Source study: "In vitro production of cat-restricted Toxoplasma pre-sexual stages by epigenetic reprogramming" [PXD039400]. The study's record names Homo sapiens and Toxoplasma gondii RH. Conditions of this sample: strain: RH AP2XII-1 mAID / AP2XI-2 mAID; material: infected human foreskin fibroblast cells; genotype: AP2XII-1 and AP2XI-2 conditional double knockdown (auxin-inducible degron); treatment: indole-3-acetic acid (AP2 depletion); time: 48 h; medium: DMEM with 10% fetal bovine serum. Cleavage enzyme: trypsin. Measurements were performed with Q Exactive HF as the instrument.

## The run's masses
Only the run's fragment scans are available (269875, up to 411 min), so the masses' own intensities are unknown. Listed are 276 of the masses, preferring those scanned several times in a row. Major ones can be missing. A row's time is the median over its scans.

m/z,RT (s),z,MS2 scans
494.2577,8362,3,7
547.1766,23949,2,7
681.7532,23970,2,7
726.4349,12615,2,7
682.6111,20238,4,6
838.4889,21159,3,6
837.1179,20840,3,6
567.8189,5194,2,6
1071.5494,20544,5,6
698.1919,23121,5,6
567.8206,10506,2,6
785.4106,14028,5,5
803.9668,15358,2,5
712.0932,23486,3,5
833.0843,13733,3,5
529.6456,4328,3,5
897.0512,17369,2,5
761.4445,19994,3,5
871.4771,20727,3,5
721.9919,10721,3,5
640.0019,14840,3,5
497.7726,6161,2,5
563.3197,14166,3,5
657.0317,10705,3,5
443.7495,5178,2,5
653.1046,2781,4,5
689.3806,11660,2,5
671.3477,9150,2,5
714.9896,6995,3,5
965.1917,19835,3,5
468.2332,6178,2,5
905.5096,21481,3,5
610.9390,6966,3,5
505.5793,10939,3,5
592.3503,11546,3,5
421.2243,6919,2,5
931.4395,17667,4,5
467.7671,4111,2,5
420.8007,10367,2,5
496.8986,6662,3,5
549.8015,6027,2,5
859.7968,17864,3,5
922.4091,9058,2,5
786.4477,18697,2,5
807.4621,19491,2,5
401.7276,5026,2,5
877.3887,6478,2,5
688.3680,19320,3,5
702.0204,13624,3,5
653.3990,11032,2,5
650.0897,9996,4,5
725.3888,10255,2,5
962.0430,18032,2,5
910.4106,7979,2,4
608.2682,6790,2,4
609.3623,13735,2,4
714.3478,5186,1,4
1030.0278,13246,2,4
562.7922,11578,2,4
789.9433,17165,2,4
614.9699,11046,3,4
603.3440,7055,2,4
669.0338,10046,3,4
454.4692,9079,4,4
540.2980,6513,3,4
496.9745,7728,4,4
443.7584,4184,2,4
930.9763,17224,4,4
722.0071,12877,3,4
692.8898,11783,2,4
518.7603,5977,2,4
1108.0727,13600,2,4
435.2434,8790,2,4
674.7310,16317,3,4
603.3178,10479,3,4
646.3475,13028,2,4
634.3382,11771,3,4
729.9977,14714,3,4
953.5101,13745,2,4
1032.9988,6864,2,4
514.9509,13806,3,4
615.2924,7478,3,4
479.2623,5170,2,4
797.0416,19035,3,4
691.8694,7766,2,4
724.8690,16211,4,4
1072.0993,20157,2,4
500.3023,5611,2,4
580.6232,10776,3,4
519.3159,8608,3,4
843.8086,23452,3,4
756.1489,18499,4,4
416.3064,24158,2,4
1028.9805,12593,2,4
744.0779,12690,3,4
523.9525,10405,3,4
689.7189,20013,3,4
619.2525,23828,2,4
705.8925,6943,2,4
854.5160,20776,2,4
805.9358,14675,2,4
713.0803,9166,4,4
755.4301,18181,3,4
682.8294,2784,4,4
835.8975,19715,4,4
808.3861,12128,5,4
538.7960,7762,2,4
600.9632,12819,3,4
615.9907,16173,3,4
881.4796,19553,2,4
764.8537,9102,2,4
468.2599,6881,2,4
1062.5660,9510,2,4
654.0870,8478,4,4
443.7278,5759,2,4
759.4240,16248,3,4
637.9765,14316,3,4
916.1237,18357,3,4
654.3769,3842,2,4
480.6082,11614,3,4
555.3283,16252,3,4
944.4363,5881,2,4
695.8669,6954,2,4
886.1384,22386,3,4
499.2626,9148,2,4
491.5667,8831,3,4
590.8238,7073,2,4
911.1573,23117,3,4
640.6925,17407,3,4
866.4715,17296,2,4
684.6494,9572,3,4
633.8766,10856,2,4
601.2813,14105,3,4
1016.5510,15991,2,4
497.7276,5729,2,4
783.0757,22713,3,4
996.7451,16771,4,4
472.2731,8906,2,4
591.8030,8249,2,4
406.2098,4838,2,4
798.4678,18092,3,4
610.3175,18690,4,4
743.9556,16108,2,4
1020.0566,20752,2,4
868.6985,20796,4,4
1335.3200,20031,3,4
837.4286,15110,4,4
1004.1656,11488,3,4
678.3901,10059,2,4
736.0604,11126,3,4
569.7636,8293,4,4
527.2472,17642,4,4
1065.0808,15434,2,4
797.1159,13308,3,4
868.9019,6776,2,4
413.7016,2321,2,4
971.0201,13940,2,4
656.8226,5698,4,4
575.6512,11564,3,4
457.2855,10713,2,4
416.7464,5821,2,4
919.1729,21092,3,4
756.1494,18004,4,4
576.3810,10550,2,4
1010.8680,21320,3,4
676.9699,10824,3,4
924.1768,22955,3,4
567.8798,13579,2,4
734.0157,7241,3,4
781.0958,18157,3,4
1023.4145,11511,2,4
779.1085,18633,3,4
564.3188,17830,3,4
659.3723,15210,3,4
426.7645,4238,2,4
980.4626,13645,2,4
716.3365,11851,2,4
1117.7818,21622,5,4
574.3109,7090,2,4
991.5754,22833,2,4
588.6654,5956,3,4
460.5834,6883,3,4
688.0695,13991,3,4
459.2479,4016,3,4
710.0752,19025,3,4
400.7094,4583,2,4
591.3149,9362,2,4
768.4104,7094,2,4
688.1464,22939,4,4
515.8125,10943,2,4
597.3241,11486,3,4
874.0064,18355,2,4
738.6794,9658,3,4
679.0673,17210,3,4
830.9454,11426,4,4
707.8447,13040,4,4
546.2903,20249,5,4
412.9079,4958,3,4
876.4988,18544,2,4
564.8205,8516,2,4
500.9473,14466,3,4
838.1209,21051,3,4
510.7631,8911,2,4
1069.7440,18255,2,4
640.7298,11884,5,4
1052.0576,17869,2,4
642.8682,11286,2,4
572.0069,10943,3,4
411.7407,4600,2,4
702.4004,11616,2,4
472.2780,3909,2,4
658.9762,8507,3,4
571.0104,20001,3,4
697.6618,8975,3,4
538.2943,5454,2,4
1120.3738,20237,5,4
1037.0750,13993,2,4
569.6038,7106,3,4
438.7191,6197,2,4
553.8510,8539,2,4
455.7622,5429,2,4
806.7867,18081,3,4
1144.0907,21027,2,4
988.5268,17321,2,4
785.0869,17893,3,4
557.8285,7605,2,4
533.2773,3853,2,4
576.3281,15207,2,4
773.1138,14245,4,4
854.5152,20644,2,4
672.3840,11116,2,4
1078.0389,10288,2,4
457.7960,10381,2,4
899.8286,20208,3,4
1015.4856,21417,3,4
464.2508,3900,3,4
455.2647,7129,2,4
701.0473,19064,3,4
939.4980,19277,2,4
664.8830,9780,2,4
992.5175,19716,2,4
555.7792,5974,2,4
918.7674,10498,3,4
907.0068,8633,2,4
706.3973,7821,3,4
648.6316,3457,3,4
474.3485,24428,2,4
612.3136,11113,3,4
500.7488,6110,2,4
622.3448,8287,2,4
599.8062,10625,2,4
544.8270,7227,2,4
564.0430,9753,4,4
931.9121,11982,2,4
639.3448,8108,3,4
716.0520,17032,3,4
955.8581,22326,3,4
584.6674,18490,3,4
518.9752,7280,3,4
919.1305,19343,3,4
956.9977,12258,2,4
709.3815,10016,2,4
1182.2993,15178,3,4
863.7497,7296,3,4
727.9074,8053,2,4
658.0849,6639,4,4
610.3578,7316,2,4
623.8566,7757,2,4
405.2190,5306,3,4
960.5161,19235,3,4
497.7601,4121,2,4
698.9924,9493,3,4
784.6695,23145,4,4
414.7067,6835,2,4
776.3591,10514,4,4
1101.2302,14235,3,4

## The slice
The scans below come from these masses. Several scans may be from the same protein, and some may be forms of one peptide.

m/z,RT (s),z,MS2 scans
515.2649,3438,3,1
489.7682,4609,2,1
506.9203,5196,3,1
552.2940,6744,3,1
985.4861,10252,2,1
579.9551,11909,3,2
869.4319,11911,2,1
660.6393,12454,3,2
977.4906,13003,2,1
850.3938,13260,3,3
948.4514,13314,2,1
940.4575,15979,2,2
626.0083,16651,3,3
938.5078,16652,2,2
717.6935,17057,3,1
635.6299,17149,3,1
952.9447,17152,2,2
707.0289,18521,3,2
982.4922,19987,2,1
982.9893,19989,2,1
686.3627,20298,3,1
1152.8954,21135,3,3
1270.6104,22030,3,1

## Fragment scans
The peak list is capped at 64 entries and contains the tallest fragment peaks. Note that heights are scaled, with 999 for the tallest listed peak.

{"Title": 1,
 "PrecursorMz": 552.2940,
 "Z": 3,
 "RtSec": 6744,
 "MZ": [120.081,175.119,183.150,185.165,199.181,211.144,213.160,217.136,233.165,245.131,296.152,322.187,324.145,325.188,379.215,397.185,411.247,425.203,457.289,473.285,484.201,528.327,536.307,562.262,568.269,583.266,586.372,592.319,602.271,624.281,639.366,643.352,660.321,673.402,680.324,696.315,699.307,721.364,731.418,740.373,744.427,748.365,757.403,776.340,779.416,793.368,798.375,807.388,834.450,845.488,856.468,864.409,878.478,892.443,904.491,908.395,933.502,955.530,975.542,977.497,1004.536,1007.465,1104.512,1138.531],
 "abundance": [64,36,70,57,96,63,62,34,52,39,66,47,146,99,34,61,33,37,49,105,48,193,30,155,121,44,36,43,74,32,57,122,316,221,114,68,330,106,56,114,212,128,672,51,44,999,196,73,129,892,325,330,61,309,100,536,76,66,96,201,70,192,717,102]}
Ions assigned: y(3)+ (425.203); y(4)+ (562.262); y(6)+ (748.365); y(7)+ (908.395); y(8)+ (1007.465); y(9)+ (1104.512); a(2)+ (199.181); PLN internal (325.188); C(cam)SVH internal (484.201)
Interpretation: LLPLNPVC(cam)SVHYDK [high]
From: DEAD/DEAH box helicase domain-containing protein (TGVEG_294350, B9PYA4, Toxoplasma gondii)
Probable co-eluting peptide: HWPFMVVNDAGRPK, charge 3, m/z 551.95; its peaks: b(2)+ (324.145); y(4)+ (457.289); y(5)+ (528.327); b(4)+ (568.269); y(6)+ (643.352); b(5)+ (699.307); b(6)+ (798.375); y(8)+ (856.468); y(9)+ (955.530)

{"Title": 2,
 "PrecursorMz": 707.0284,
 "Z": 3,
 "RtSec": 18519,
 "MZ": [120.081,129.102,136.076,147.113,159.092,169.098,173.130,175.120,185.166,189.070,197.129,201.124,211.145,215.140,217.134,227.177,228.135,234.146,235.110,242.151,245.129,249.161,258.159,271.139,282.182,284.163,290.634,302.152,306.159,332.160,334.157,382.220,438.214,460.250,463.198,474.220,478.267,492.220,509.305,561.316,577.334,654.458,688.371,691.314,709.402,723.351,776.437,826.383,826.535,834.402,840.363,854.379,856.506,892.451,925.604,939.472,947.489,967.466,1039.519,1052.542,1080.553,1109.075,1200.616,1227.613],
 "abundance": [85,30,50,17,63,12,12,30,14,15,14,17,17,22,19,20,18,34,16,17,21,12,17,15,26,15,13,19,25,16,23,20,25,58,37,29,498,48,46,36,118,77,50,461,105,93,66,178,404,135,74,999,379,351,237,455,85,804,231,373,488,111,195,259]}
Ions assigned: y(1)+ (147.113); y(2)+ (234.146); y(4)+ (478.267); y(5)+ (577.334); y(7)+ (892.451); y(8)+ (1039.519); b(4)+ (492.220); b(7)+ (691.314); b(8)+ (854.379); b(9)+ (967.466); b(10)+ (1080.553); b(11)+ (1227.613); y(1)-H2O+ (129.102); y(4)-H2O+ (460.250); y(6)-H2O+ (688.371); y(7)-NH3++ (438.214); a(8)+ (826.383); a(9)+ (939.472); VP internal (197.129); PF-CO internal (217.134); IL internal (227.177); FS internal (235.110); PF internal (245.129); FW-CO internal (306.159); PFS internal (332.160); FW internal (334.157); FWE internal (463.198); immonium F (120.081); immonium Y (136.076); immonium W (159.092)
Interpretation: RGYDAAGYILFWEVPFSK [very high]
From: DEAD/DEAH box helicase domain-containing protein (TGVEG_294350, B9PYA4, Toxoplasma gondii)
Probable co-eluting peptide: MGLWVTAPIALLK, charge 2, m/z 706.92; its peaks: b(2)+ (189.070); b(3)+ (302.152); y(6)+ (654.458); y(8)+ (826.535); y(9)+ (925.604)

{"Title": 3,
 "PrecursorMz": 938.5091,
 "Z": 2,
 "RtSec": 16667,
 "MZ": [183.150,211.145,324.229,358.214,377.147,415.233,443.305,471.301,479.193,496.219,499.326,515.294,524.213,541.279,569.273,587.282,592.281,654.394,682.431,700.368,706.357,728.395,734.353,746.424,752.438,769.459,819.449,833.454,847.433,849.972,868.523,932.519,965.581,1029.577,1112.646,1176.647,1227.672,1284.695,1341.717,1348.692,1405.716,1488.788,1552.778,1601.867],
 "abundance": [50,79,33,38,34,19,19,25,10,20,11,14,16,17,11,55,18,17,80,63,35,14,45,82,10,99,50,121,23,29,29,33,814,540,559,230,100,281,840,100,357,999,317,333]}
Ions assigned: y(6)+ (746.424); y(7)+ (833.454); y(8)+ (932.519); y(9)+ (1029.577); y(9)++ (515.294); y(10)+ (1176.647); y(12)+ (1348.692); y(13)+ (1405.716); y(14)+ (1552.778); b(2)+ (211.145); b(3)+ (324.229); b(4)+ (471.301); b(7)+ (700.368); b(8)+ (847.433); y(7)-CH4SO+ (769.459); y(8)-CH4SO+ (868.523); y(9)-CH4SO+ (965.581); y(10)-CH4SO+ (1112.646); y(11)-CH4SO+ (1227.672); y(12)-CH4SO+ (1284.695); y(13)-CH4SO+ (1341.717); y(14)-CH4SO+ (1488.788); y(15)-CH4SO+ (1601.867); a(2)+ (183.150); a(4)+ (443.305); PIF internal (358.214); FGGD internal (377.147); PIFG internal (415.233); PIFGGD internal (587.282)
Interpretation: LPIFGGDFPVSPM(ox)LTLR [very high]
From: DEAD/DEAH box helicase domain-containing protein (TGVEG_294350, B9PYA4, Toxoplasma gondii)

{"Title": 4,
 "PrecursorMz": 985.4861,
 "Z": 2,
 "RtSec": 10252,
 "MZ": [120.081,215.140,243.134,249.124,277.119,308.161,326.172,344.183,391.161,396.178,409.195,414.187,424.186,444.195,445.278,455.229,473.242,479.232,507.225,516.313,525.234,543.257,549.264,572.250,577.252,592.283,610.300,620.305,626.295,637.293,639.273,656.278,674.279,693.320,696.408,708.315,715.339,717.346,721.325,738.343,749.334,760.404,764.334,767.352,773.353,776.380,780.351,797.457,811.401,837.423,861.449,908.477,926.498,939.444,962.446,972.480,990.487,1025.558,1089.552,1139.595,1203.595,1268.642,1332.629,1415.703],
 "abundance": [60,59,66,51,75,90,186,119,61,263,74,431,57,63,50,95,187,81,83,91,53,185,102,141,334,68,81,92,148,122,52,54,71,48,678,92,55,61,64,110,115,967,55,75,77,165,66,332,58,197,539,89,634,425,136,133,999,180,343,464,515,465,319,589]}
Ions assigned: y(5)+ (445.278); y(6)+ (516.313); y(8)+ (760.404); y(9)+ (861.449); y(10)+ (990.487); y(11)+ (1089.552); y(12)+ (1203.595); y(13)+ (1332.629); b(2)+ (243.134); b(3)+ (344.183); b(6)+ (767.352); y(10)-CH4SO+ (926.498); y(10)-H2O+ (972.480); y(11)-CH4SO+ (1025.558); y(12)-CH4SO+ (1139.595); y(13)-CH4SO+ (1268.642); b(3)-H2O+ (326.172); b(4)-H2O+ (473.242); b(5)-H2O+ (620.305); b(8)-H2O+ (962.446); a(2)+ (215.140); FEN internal (391.161); FFE internal (424.186); TFFE internal (525.234); PM(ox)AGAV internal (543.257); immonium F (120.081)
Interpretation: ELTFFENVETPM(ox)AGAVAK [very high]
From: DEAD/DEAH box helicase domain-containing protein (TGVEG_294350, B9PYA4, Toxoplasma gondii)

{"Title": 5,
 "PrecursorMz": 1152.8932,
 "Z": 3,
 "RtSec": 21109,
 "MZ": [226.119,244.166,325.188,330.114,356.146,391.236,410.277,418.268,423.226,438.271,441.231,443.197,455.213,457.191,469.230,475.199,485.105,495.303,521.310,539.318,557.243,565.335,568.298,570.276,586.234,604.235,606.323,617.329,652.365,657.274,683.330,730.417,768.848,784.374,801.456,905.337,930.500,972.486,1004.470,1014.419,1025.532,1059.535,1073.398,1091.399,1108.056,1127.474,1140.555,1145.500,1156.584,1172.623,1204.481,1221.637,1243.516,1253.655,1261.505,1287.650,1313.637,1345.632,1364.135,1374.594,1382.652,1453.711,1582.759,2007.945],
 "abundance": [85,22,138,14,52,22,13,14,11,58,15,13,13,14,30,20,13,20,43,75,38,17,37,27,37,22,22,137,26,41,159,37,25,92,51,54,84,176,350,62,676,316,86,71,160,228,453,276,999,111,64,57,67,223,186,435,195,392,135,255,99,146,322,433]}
Ions assigned: y(4)+ (418.268); y(5)+ (565.335); y(6)+ (652.365); y(9)+ (1025.532); y(10)+ (1140.555); y(11)+ (1253.655); y(14)+ (1582.759); y(19)++ (1059.535); y(20)++ (1108.056); y(21)++ (1156.584); b(11)+ (1145.500); y(12)-NH3++ (683.330); b(11)-H2O+ (1127.474); PPID internal (423.226); EIDP internal (455.213); PPPPID internal (617.329)
Interpretation: NETGSLEDEGLPPPPIDIAEEIDPEFSFASLK [high]
From: DEAD/DEAH box helicase domain-containing protein (TGVEG_294350, B9PYA4, Toxoplasma gondii)

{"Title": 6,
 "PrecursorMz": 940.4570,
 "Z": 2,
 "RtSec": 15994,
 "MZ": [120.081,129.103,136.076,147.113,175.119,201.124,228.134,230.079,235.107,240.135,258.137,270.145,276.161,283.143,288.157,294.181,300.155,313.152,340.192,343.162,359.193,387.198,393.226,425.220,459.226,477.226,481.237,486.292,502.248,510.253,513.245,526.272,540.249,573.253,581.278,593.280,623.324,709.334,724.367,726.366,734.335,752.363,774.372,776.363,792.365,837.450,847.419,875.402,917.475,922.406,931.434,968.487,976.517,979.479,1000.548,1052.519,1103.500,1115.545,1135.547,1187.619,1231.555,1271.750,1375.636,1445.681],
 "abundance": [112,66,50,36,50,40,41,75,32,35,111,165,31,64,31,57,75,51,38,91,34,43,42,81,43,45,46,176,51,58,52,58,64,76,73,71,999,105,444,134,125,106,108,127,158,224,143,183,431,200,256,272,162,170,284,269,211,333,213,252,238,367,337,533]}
Ions assigned: y(1)+ (147.113); y(2)+ (294.181); y(3)+ (425.220); y(4)+ (526.272); y(5)+ (623.324); y(6)+ (724.367); y(7)+ (837.450); y(8)+ (968.487); y(9)+ (1115.545); y(13)+ (1445.681); b(3)+ (288.157); y(1)-H2O+ (129.103); y(10)-NH3++ (593.280); b(3)-H2O+ (270.145); parent-H2O++ (931.434); TPT internal (300.155); immonium F (120.081)
Interpretation: TSVFAGDSFMLTPTMFK [very high]
From: DEAD/DEAH box helicase domain-containing protein (TGVEG_294350, B9PYA4, Toxoplasma gondii)

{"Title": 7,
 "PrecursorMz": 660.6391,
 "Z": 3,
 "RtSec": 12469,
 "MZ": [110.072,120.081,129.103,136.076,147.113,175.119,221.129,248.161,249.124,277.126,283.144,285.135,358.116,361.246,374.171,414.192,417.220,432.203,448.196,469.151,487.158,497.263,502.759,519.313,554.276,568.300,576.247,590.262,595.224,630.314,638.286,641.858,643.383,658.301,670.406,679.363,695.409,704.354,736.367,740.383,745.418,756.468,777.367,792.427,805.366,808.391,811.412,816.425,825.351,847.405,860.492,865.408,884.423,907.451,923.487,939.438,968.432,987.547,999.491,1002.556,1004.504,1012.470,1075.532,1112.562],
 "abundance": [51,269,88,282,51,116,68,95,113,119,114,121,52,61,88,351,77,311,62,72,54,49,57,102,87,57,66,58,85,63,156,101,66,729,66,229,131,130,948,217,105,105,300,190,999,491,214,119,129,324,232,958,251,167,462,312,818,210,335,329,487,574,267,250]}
Ions assigned: y(1)+ (147.113); y(2)+ (248.161); y(3)+ (361.246); y(5)+ (519.313); y(7)+ (736.367); y(8)+ (865.408); y(9)+ (1012.470); b(2)+ (285.135); b(3)+ (432.203); b(5)+ (658.301); b(6)+ (805.366); b(7)+ (968.432); y(1)-H2O+ (129.103); y(8)-H2O+ (847.405); b(3)-H2O+ (414.192); FPE internal (374.171); immonium H (110.072); immonium F (120.081); immonium Y (136.076)
Interpretation: HFFPEFYFEGC(cam)SAITK [very high]
From: DEAD/DEAH box helicase domain-containing protein (TGVEG_294350, B9PYA4, Toxoplasma gondii)

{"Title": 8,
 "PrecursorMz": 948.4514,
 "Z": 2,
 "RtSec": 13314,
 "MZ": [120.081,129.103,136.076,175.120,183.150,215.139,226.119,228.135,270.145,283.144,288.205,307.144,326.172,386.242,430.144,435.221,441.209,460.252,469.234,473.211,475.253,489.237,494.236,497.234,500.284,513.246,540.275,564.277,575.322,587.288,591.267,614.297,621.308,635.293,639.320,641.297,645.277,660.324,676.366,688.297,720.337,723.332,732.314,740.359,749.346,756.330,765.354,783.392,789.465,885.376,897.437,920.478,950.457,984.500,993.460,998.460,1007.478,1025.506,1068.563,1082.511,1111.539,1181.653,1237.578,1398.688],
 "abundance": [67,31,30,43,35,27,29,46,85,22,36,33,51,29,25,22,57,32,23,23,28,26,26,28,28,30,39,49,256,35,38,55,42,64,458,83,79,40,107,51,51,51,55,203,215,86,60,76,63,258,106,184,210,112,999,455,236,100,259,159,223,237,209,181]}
Compared with scan 6, this peptide measures about 15.99 Da heavier. Moved by the same mass: that scan's y(3)+ to 441.209, y(5)+ to 639.320, y(6)+ to 740.359.
Ions assigned: y(3)+ (441.209); y(5)+ (639.320); y(6)+ (740.359); y(8)+ (984.500); b(4)+ (435.221); b(8)+ (765.354); y(1)-H2O+ (129.103); y(5)-CH4SO+ (575.322); y(5)-H2O+ (621.308); y(6)-CH4SO+ (676.366); y(6)-NH3+ (723.332); b(3)-H2O+ (270.145); immonium F (120.081)
Interpretation: TSVFAGDSFMLTPTM(ox)FK [high]
From: DEAD/DEAH box helicase domain-containing protein (TGVEG_294350, B9PYA4, Toxoplasma gondii)

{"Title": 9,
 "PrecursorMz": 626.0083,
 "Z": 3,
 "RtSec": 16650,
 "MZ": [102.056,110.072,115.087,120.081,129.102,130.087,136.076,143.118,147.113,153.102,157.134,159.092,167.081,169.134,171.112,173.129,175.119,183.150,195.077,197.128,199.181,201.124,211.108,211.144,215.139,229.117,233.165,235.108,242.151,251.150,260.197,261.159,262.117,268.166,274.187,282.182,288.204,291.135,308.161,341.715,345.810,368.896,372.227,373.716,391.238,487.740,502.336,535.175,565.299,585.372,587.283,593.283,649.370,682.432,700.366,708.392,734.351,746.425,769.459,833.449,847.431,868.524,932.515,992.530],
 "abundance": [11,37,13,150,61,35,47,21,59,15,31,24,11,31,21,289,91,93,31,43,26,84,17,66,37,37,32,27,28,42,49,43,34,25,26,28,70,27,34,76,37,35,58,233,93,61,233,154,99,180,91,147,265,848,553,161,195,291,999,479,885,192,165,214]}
The same neutral mass as scan 3, in a different charge state and at about the same time. Recurring here: scan 3's b(2)+, b(7)+, b(8)+, y(6)+, y(7)+ and y(8)+.
Ions assigned: y(1)+ (175.119); y(2)+ (288.204); y(4)+ (502.336); y(5)+ (649.370); y(6)+ (746.425); y(6)++ (373.716); y(7)+ (833.449); y(8)+ (932.515); b(2)+ (211.144); b(7)+ (700.366); b(8)+ (847.431); y(3)-NH3+ (372.227); y(5)-CH4SO+ (585.372); y(6)-CH4SO++ (341.715); y(7)-CH4SO+ (769.459); y(8)-CH4SO+ (868.524); a(2)+ (183.150); PV-CO internal (169.134); PV internal (197.128); LT internal (215.139); IF-CO internal (233.165); IF internal (261.159); FGG internal (262.117); PIFGGD internal (587.283); immonium F (120.081)
Interpretation: LPIFGGDFPVSPM(ox)LTLR [very high]
From: DEAD/DEAH box helicase domain-containing protein (TGVEG_294350, B9PYA4, Toxoplasma gondii)

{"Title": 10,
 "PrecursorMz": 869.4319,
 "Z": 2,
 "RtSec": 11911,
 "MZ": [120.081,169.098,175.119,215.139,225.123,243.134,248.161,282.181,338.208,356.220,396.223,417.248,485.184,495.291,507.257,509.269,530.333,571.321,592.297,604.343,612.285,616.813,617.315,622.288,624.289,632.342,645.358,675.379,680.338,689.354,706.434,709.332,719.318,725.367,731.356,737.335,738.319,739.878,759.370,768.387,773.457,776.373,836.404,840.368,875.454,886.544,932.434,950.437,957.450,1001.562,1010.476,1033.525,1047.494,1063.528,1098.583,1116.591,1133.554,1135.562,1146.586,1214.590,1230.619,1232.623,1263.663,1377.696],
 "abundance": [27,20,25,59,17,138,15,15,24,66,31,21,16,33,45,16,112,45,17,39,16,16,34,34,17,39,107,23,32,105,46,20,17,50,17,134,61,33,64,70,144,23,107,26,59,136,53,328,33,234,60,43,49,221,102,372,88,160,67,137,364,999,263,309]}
Ions assigned: y(1)+ (175.119); y(3)+ (417.248); y(4)+ (530.333); y(5)+ (645.358); y(6)+ (773.457); y(7)+ (886.544); y(8)+ (1001.562); y(9)+ (1116.591); y(10)+ (1263.663); y(10)++ (632.342); y(11)+ (1377.696); y(11)++ (689.354); y(12)++ (739.878); y(13)++ (768.387); y(9)-H2O+ (1098.583); y(12)-NH3++ (731.356); b(13)-NH3++ (709.332); ILE-H2O internal (338.208); ILE internal (356.220); immonium F (120.081)
Interpretation: AMGTNFDDIKDILER [very high]
From: DEAD/DEAH box helicase domain-containing protein (TGVEG_294350, B9PYA4, Toxoplasma gondii)

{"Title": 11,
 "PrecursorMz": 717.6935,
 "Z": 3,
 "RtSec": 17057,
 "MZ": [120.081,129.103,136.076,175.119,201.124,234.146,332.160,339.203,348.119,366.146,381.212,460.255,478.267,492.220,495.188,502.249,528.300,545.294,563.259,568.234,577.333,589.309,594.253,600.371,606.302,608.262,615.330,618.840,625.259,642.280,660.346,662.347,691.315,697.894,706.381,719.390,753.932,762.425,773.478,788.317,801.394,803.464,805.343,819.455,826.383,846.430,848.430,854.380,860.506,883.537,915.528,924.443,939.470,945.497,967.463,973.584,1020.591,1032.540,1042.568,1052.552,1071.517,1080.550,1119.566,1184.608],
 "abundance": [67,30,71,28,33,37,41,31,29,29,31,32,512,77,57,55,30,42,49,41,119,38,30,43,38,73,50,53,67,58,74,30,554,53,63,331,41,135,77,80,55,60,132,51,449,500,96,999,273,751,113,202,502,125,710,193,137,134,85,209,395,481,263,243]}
Relative to scan 2, the neutral mass is about 32.00 Da heavier. Recurring here: scan 2's b(4)+, b(7)+, b(8)+, b(9)+, b(10)+, y(2)+, y(4)+ and y(5)+. Moved by the same mass: scan 2's y(7)+ to 924.443, y(8)+ to 1071.517.
Ions assigned: y(2)+ (234.146); y(3)+ (381.212); y(4)+ (478.267); y(5)+ (577.333); y(6)+ (706.381); y(7)+ (924.443); y(8)+ (1071.517); y(9)+ (1184.608); b(4)+ (492.220); b(5)+ (563.259); b(7)+ (691.315); b(8)+ (854.380); b(9)+ (967.463); b(10)+ (1080.550); y(1)-H2O+ (129.103); y(4)-H2O+ (460.255); a(8)+ (826.383); a(9)+ (939.470); a(10)+ (1052.552); PFS internal (332.160); W(diox)E internal (348.119); FW(diox) internal (366.146); FW(diox)E internal (495.188); FW(diox)EV internal (594.253); immonium F (120.081); immonium Y (136.076)
Interpretation: RGYDAAGYILFW(diox)EVPFSK [high]
From: DEAD/DEAH box helicase domain-containing protein (TGVEG_294350, B9PYA4, Toxoplasma gondii)

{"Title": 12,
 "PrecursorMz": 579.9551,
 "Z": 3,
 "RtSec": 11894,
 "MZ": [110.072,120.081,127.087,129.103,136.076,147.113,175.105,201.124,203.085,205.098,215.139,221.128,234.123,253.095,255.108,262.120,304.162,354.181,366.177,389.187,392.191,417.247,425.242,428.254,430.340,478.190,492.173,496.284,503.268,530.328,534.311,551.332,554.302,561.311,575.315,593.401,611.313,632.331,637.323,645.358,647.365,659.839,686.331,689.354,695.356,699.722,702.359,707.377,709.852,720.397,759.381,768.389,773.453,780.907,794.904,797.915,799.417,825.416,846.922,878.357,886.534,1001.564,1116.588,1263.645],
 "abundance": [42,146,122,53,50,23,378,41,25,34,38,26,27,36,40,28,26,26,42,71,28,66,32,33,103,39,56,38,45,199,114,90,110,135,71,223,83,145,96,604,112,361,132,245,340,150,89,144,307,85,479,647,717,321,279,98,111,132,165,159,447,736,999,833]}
Same neutral mass as scan 10, at another charge and at about the same time. The peaks in common include that scan's y(6)+, y(7)+, y(8)+, y(9)+, y(10)+, y(10)++, y(11)++ and y(13)++.
Ions assigned: y(2)+ (304.162); y(3)+ (417.247); y(4)+ (530.328); y(5)+ (645.358); y(6)+ (773.453); y(7)+ (886.534); y(8)+ (1001.564); y(9)+ (1116.588); y(10)+ (1263.645); y(10)++ (632.331); y(11)++ (689.354); y(13)++ (768.389); b(2)+ (203.085); y(13)-H2O++ (759.381); NF-CO internal (234.123); NF internal (262.120); TNFD internal (478.190); NFDD internal (492.173); immonium F (120.081)
Interpretation: AMGTNFDDIKDILER [very high]
From: DEAD/DEAH box helicase domain-containing protein (TGVEG_294350, B9PYA4, Toxoplasma gondii)

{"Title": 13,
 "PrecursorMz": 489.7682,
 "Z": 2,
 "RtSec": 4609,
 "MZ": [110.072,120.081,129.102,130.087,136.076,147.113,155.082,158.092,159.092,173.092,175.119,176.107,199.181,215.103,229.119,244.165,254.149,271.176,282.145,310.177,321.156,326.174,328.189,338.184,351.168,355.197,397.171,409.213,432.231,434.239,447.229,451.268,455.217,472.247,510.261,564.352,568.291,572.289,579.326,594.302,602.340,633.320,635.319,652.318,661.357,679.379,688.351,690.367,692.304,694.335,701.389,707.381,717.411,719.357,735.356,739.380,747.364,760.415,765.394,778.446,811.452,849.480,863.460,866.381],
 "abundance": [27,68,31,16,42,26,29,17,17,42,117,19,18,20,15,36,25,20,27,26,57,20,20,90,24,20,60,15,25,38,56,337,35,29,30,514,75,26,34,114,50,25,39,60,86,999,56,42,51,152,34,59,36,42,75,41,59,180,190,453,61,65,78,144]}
Ions assigned: y(1)+ (175.119); y(2)+ (338.184); y(3)+ (451.268); y(4)+ (564.352); y(5)+ (679.379); y(6)+ (778.446); y(7)+ (849.480); y(1)-NH3+ (158.092); y(2)-NH3+ (321.156); y(3)-NH3+ (434.239); b(3)-H2O+ (282.145); b(4)-H2O+ (397.171); b(5)-H2O+ (510.261); a(2)+ (173.092); VD internal (215.103); DI internal (229.119); VDI internal (328.189); immonium Y (136.076)
Interpretation: EAVDILYR [very high]
From: DEAD/DEAH box helicase domain-containing protein (TGVEG_294350, B9PYA4, Toxoplasma gondii)

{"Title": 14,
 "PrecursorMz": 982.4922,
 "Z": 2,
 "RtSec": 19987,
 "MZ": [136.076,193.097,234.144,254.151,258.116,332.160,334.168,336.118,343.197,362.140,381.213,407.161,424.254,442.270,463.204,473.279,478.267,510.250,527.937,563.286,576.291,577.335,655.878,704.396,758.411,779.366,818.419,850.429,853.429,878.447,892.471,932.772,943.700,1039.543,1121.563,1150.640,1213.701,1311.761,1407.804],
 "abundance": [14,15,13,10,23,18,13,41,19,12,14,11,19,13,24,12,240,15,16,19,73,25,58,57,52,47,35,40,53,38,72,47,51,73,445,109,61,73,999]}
Ions assigned: y(2)+ (234.144); y(3)+ (381.213); y(4)+ (478.267); y(5)+ (577.335); y(7)+ (892.471); y(8)+ (1039.543); b(3)+ (336.118); b(4)+ (407.161); a(2)+ (193.097); immonium Y (136.076)
Interpretation: GYDAAGYILFWEVPFSK isolated at M+1 [very high]
From: DEAD/DEAH box helicase domain-containing protein (TGVEG_294350, B9PYA4, Toxoplasma gondii)

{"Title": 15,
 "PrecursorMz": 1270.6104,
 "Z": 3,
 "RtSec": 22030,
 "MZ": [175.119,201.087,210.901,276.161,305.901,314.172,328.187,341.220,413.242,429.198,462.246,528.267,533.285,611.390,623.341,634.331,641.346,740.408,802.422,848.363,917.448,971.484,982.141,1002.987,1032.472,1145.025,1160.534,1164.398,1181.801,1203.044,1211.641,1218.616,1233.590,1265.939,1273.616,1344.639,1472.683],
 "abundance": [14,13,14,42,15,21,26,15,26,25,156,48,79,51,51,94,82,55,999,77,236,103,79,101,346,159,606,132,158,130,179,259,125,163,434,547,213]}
Ions assigned: y(1)+ (175.119); y(3)+ (462.246); y(4)+ (533.285); y(5)+ (634.331); y(7)+ (802.422); y(8)+ (917.448); y(9)+ (1032.472); y(10)+ (1160.534); y(11)+ (1273.616); y(22)++ (1233.590); b(2)+ (201.087); b(3)+ (314.172); b(4)+ (413.242); b(5)+ (528.267); b(6)+ (641.346); b(12)+ (1344.639); b(6)-H2O+ (623.341); LVD internal (328.187); LVQ internal (341.220)
Interpretation: EALVDLVQSEEMTAAQFAEFQQALQDDPATAWTR [very high]
From: DEAD/DEAH box helicase domain-containing protein (TGVEG_294350, B9PYA4, Toxoplasma gondii)

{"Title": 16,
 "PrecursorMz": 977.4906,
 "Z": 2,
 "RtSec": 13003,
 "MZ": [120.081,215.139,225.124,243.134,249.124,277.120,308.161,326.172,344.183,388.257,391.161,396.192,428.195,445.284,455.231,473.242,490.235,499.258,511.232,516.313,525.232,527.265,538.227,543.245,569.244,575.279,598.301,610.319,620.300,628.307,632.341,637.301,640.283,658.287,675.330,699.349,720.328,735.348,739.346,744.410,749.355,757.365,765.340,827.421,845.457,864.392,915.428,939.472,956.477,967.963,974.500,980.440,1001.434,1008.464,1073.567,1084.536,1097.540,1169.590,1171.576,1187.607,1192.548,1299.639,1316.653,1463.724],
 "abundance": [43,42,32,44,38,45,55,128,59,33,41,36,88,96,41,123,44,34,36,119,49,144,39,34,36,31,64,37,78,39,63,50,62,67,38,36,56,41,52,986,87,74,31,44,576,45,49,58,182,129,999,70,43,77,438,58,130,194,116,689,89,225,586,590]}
Against scan 4, the neutral mass is about 15.99 Da lighter. Recurring here: scan 4's b(2)+, b(3)+ and y(6)+. Shifted by that mass: that scan's y(8)+ to 744.410, y(9)+ to 845.457, y(10)+ to 974.500, y(11)+ to 1073.567, y(12)+ to 1187.607.
Ions assigned: y(4)+ (388.257); y(6)+ (516.313); y(8)+ (744.410); y(9)+ (845.457); y(10)+ (974.500); y(11)+ (1073.567); y(12)+ (1187.607); y(13)+ (1316.653); y(14)+ (1463.724); b(2)+ (243.134); b(3)+ (344.183); y(12)-H2O+ (1169.590); y(13)-NH3+ (1299.639); b(2)-H2O+ (225.124); b(3)-H2O+ (326.172); b(4)-H2O+ (473.242); b(6)-H2O+ (749.355); b(10)-H2O+ (1192.548); a(2)+ (215.139); TF internal (249.124); FE internal (277.120); FEN internal (391.161); TFF internal (396.192); PMAGA internal (428.195); FENV internal (490.235); TFFE internal (525.232); PMAGAV internal (527.265); FFEN internal (538.227); immonium F (120.081)
Interpretation: ELTFFENVETPMAGAVAK [very high]
From: DEAD/DEAH box helicase domain-containing protein (TGVEG_294350, B9PYA4, Toxoplasma gondii)

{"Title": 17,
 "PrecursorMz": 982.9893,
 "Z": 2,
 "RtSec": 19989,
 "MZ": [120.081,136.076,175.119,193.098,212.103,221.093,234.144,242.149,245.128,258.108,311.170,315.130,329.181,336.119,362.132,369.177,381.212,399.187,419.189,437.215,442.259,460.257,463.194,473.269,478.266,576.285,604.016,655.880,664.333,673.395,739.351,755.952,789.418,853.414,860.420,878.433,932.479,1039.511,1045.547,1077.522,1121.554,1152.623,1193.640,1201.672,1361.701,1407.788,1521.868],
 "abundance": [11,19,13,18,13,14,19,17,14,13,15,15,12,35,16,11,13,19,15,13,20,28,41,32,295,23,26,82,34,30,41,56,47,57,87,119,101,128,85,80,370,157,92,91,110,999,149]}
Ions assigned: y(2)+ (234.144); y(3)+ (381.212); y(4)+ (478.266); y(8)+ (1039.511); y(9)+ (1152.623); b(2)+ (221.093); b(3)+ (336.119); y(4)-H2O+ (460.257); a(2)+ (193.098); immonium F (120.081); immonium Y (136.076)
Interpretation: GYDAAGYILFWEVPFSK isolated at M+2 [high]
From: DEAD/DEAH box helicase domain-containing protein (TGVEG_294350, B9PYA4, Toxoplasma gondii)

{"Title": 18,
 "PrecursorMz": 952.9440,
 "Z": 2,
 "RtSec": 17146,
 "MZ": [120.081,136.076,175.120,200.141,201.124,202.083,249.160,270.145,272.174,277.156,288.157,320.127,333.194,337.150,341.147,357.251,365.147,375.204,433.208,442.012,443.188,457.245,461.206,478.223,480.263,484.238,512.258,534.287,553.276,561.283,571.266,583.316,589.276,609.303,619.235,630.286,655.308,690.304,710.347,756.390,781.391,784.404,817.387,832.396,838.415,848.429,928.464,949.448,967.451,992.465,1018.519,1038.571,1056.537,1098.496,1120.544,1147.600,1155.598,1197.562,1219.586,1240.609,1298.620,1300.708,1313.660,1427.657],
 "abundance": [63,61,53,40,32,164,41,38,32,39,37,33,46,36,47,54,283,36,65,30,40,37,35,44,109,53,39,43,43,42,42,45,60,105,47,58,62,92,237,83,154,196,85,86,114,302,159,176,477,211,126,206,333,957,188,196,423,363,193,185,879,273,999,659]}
Ions assigned: y(2)+ (333.194); y(3)+ (480.263); y(4)+ (609.303); y(5)+ (710.347); y(6)+ (838.415); y(7)+ (967.451); y(7)++ (484.238); y(8)+ (1098.496); y(9)+ (1197.562); y(10)+ (1298.620); y(11)+ (1427.657); b(2)+ (202.083); b(3)+ (365.147); b(4)+ (478.223); y(7)-H2O+ (949.448); b(4)-NH3+ (461.206); b(6)-H2O+ (690.304); a(3)+ (337.150); TV internal (201.124); YL-CO internal (249.160); YL internal (277.156); immonium F (120.081); immonium Y (136.076)
Interpretation: SNYLETVMEQTEFWK [very high]
From: DEAD/DEAH box helicase domain-containing protein (TGVEG_294350, B9PYA4, Toxoplasma gondii)

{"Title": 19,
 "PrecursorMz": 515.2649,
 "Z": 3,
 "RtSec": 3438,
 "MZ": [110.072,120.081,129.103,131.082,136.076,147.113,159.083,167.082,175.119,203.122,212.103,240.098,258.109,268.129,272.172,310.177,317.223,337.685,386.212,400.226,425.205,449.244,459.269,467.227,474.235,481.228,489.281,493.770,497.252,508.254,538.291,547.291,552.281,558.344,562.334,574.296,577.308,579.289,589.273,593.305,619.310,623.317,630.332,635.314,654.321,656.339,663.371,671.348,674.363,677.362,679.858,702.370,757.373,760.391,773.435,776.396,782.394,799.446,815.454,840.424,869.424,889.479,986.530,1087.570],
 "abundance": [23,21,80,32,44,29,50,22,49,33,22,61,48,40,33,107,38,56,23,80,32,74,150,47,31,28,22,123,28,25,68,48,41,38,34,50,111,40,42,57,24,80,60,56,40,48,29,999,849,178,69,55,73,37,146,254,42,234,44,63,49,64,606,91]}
Ions assigned: y(1)+ (147.113); y(2)+ (310.177); y(3)+ (425.205); y(4)+ (538.291); y(6)+ (776.396); y(7)+ (889.479); y(8)+ (986.530); y(8)++ (493.770); y(9)+ (1087.570); y(1)-H2O+ (129.103); a(2)+ (131.082); THID internal (467.227); PITHI internal (562.334); PITHID internal (677.362); immonium H (110.072); immonium Y (136.076)
Interpretation: SANPSTPITHIDYK [very high]
From: DEAD/DEAH box helicase domain-containing protein (TGVEG_294350, B9PYA4, Toxoplasma gondii)

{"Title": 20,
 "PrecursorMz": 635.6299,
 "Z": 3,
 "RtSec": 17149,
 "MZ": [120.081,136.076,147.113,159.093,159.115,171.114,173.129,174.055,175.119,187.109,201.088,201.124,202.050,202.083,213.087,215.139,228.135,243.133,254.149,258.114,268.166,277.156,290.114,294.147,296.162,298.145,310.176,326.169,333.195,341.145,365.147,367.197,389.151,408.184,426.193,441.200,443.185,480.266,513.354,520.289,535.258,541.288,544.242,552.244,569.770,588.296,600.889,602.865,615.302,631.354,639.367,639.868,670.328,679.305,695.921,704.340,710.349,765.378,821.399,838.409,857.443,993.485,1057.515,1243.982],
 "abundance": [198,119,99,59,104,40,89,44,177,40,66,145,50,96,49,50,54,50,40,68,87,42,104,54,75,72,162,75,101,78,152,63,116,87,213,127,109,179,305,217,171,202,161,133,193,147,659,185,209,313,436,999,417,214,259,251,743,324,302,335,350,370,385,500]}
Same neutral mass as scan 18, at another charge and at about the same time. Recurring here: scan 18's b(2)+, b(3)+, y(2)+, y(3)+, y(5)+ and y(6)+.
Ions assigned: y(1)+ (147.113); y(2)+ (333.195); y(3)+ (480.266); y(5)+ (710.349); y(6)+ (838.409); b(2)+ (202.083); b(3)+ (365.147); y(6)-NH3+ (821.399); immonium F (120.081); immonium Y (136.076); immonium W (159.093)
Interpretation: SNYLETVMEQTEFWK [very high]
From: DEAD/DEAH box helicase domain-containing protein (TGVEG_294350, B9PYA4, Toxoplasma gondii)

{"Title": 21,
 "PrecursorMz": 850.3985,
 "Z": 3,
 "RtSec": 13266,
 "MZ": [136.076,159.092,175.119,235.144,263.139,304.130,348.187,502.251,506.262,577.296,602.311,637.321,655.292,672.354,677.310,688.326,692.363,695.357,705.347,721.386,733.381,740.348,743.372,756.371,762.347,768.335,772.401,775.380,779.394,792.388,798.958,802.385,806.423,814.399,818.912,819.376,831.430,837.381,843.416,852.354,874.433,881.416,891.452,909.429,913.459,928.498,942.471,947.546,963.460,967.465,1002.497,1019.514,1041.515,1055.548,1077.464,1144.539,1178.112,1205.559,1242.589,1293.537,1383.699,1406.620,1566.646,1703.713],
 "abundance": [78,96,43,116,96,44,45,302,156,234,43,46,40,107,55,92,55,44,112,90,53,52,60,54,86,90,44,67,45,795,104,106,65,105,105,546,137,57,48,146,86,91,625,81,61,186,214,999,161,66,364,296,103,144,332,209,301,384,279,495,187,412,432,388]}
Ions assigned: y(1)+ (175.119); y(6)+ (762.347); y(7)+ (819.376); y(9)+ (1077.464); y(11)+ (1293.537); y(12)+ (1406.620); y(13)+ (1566.646); y(14)+ (1703.713); y(14)++ (852.354); b(2)+ (263.139); b(6)+ (733.381); a(2)+ (235.144); immonium Y (136.076); immonium W (159.092)
Interpretation: YVILDEIHC(cam)ISEEEGGSQWER [very high]
From: DEAD/DEAH box helicase domain-containing protein (TGVEG_294350, B9PYA4, Toxoplasma gondii)
Probable co-eluting peptide: YASILQGYSSSWWQVSQAGTSNK, charge 3, m/z 850.08; its peaks: y(3)+ (348.187); y(5)+ (506.262); y(6)+ (577.296); y(8)+ (792.388); y(9)+ (891.452); y(10)+ (1019.514)

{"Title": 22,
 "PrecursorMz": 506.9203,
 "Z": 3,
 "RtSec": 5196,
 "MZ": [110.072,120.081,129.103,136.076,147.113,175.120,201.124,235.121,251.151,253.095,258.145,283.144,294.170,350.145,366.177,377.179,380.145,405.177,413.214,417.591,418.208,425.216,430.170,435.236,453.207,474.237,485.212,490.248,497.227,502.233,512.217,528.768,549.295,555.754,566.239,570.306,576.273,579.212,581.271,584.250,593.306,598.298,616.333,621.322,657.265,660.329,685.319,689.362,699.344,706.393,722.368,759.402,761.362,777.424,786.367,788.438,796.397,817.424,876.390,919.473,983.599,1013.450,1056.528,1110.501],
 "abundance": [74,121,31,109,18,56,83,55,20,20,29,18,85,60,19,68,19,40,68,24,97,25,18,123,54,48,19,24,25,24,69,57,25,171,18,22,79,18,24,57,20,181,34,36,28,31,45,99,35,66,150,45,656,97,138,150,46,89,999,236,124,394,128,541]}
Ions assigned: y(1)+ (147.113); y(3)+ (413.214); y(4)+ (576.273); y(5)+ (689.362); y(6)+ (788.438); y(7)+ (919.473); y(8)+ (1056.528); y(8)++ (528.768); y(1)-H2O+ (129.103); y(2)-H2O+ (258.145); immonium H (110.072); immonium F (120.081); immonium Y (136.076)
Interpretation: FSDLHMVLYHEK [very high]
From: DEAD/DEAH box helicase domain-containing protein (TGVEG_294350, B9PYA4, Toxoplasma gondii)

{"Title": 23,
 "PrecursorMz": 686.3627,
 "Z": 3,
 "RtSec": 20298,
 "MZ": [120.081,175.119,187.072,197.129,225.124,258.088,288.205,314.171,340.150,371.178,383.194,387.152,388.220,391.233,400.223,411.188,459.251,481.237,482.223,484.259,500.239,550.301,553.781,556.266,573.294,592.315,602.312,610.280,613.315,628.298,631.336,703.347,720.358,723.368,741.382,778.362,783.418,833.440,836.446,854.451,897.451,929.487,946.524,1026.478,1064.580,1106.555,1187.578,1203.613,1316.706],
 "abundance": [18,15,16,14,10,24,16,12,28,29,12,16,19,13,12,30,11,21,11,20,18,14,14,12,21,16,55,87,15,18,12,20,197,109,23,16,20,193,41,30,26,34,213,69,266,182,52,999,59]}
Ions assigned: y(1)+ (175.119); y(3)+ (459.251); y(4)+ (573.294); y(5)+ (720.358); y(6)+ (833.440); y(7)+ (946.524); y(8)+ (1106.555); y(8)++ (553.781); y(9)+ (1203.613); y(9)++ (602.312); y(10)+ (1316.706); b(6)+ (628.298); b(7)+ (741.382); b(8)+ (854.451); y(4)-NH3+ (556.266); y(7)-NH3+ (929.487); b(2)-NH3+ (225.124); b(3)-NH3+ (340.150); b(4)-NH3+ (411.188); b(5)-H2O+ (481.237); b(5)-NH3+ (482.223); b(6)-H2O+ (610.280); b(7)-H2O+ (723.368); b(8)-H2O+ (836.446); DA internal (187.072); AEL internal (314.171); LPC(cam) internal (371.178); DAAE internal (387.152); LLPC(cam) internal (484.259); immonium F (120.081)
Interpretation: QLDAAELLPC(cam)LIFNFHR [very high]
From: DEAD/DEAH box helicase domain-containing protein (TGVEG_294350, B9PYA4, Toxoplasma gondii)

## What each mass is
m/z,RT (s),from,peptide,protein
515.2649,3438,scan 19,SANPSTPITHIDYK,DEAD/DEAH box helicase domain-containing protein (B9PYA4)
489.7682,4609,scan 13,EAVDILYR,DEAD/DEAH box helicase domain-containing protein (B9PYA4)
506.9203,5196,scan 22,FSDLHMVLYHEK,DEAD/DEAH box helicase domain-containing protein (B9PYA4)
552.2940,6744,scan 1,LLPLNPVC(cam)SVHYDK,DEAD/DEAH box helicase domain-containing protein (B9PYA4)
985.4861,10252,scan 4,ELTFFENVETPM(ox)AGAVAK,DEAD/DEAH box helicase domain-containing protein (B9PYA4)
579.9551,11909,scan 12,AMGTNFDDIKDILER,DEAD/DEAH box helicase domain-containing protein (B9PYA4)
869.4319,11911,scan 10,AMGTNFDDIKDILER,DEAD/DEAH box helicase domain-containing protein (B9PYA4)
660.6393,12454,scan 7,HFFPEFYFEGC(cam)SAITK,DEAD/DEAH box helicase domain-containing protein (B9PYA4)
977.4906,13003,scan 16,ELTFFENVETPMAGAVAK,DEAD/DEAH box helicase domain-containing protein (B9PYA4)
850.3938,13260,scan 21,YVILDEIHC(cam)ISEEEGGSQWER,DEAD/DEAH box helicase domain-containing protein (B9PYA4)
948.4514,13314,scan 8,TSVFAGDSFMLTPTM(ox)FK,DEAD/DEAH box helicase domain-containing protein (B9PYA4)
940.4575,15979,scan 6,TSVFAGDSFMLTPTMFK,DEAD/DEAH box helicase domain-containing protein (B9PYA4)
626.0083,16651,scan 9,LPIFGGDFPVSPM(ox)LTLR,DEAD/DEAH box helicase domain-containing protein (B9PYA4)
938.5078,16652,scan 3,LPIFGGDFPVSPM(ox)LTLR,DEAD/DEAH box helicase domain-containing protein (B9PYA4)
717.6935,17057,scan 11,RGYDAAGYILFW(diox)EVPFSK,DEAD/DEAH box helicase domain-containing protein (B9PYA4)
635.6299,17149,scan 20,SNYLETVMEQTEFWK,DEAD/DEAH box helicase domain-containing protein (B9PYA4)
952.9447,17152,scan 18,SNYLETVMEQTEFWK,DEAD/DEAH box helicase domain-containing protein (B9PYA4)
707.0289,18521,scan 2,RGYDAAGYILFWEVPFSK,DEAD/DEAH box helicase domain-containing protein (B9PYA4)
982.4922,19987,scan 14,GYDAAGYILFWEVPFSK isolated at M+1,DEAD/DEAH box helicase domain-containing protein (B9PYA4)
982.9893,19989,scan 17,GYDAAGYILFWEVPFSK isolated at M+2,DEAD/DEAH box helicase domain-containing protein (B9PYA4)
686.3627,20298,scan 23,QLDAAELLPC(cam)LIFNFHR,DEAD/DEAH box helicase domain-containing protein (B9PYA4)
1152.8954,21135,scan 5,NETGSLEDEGLPPPPIDIAEEIDPEFSFASLK,DEAD/DEAH box helicase domain-containing protein (B9PYA4)
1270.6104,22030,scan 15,EALVDLVQSEEMTAAQFAEFQQALQDDPATAWTR,DEAD/DEAH box helicase domain-containing protein (B9PYA4)

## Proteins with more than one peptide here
- Scans 1, 2, 3, 4, 5, 6, 7, 8, 9, 10, 11, 12, 13, 14, 15, 16, 17, 18, 19, 20, 21, 22 and 23: 16 peptides of DEAD/DEAH box helicase domain-containing protein (TGVEG_294350, B9PYA4, Toxoplasma gondii). These scans cover residues 1486-1506, 1534-1547, 1550-1561, 1563-1576, 1613-1628, 1640-1691, 1716-1730, 1744-1760, 1832-1878, 1912-1919, 1942-1958, 1967-1984 and 1993-2009 of its 2434 residues.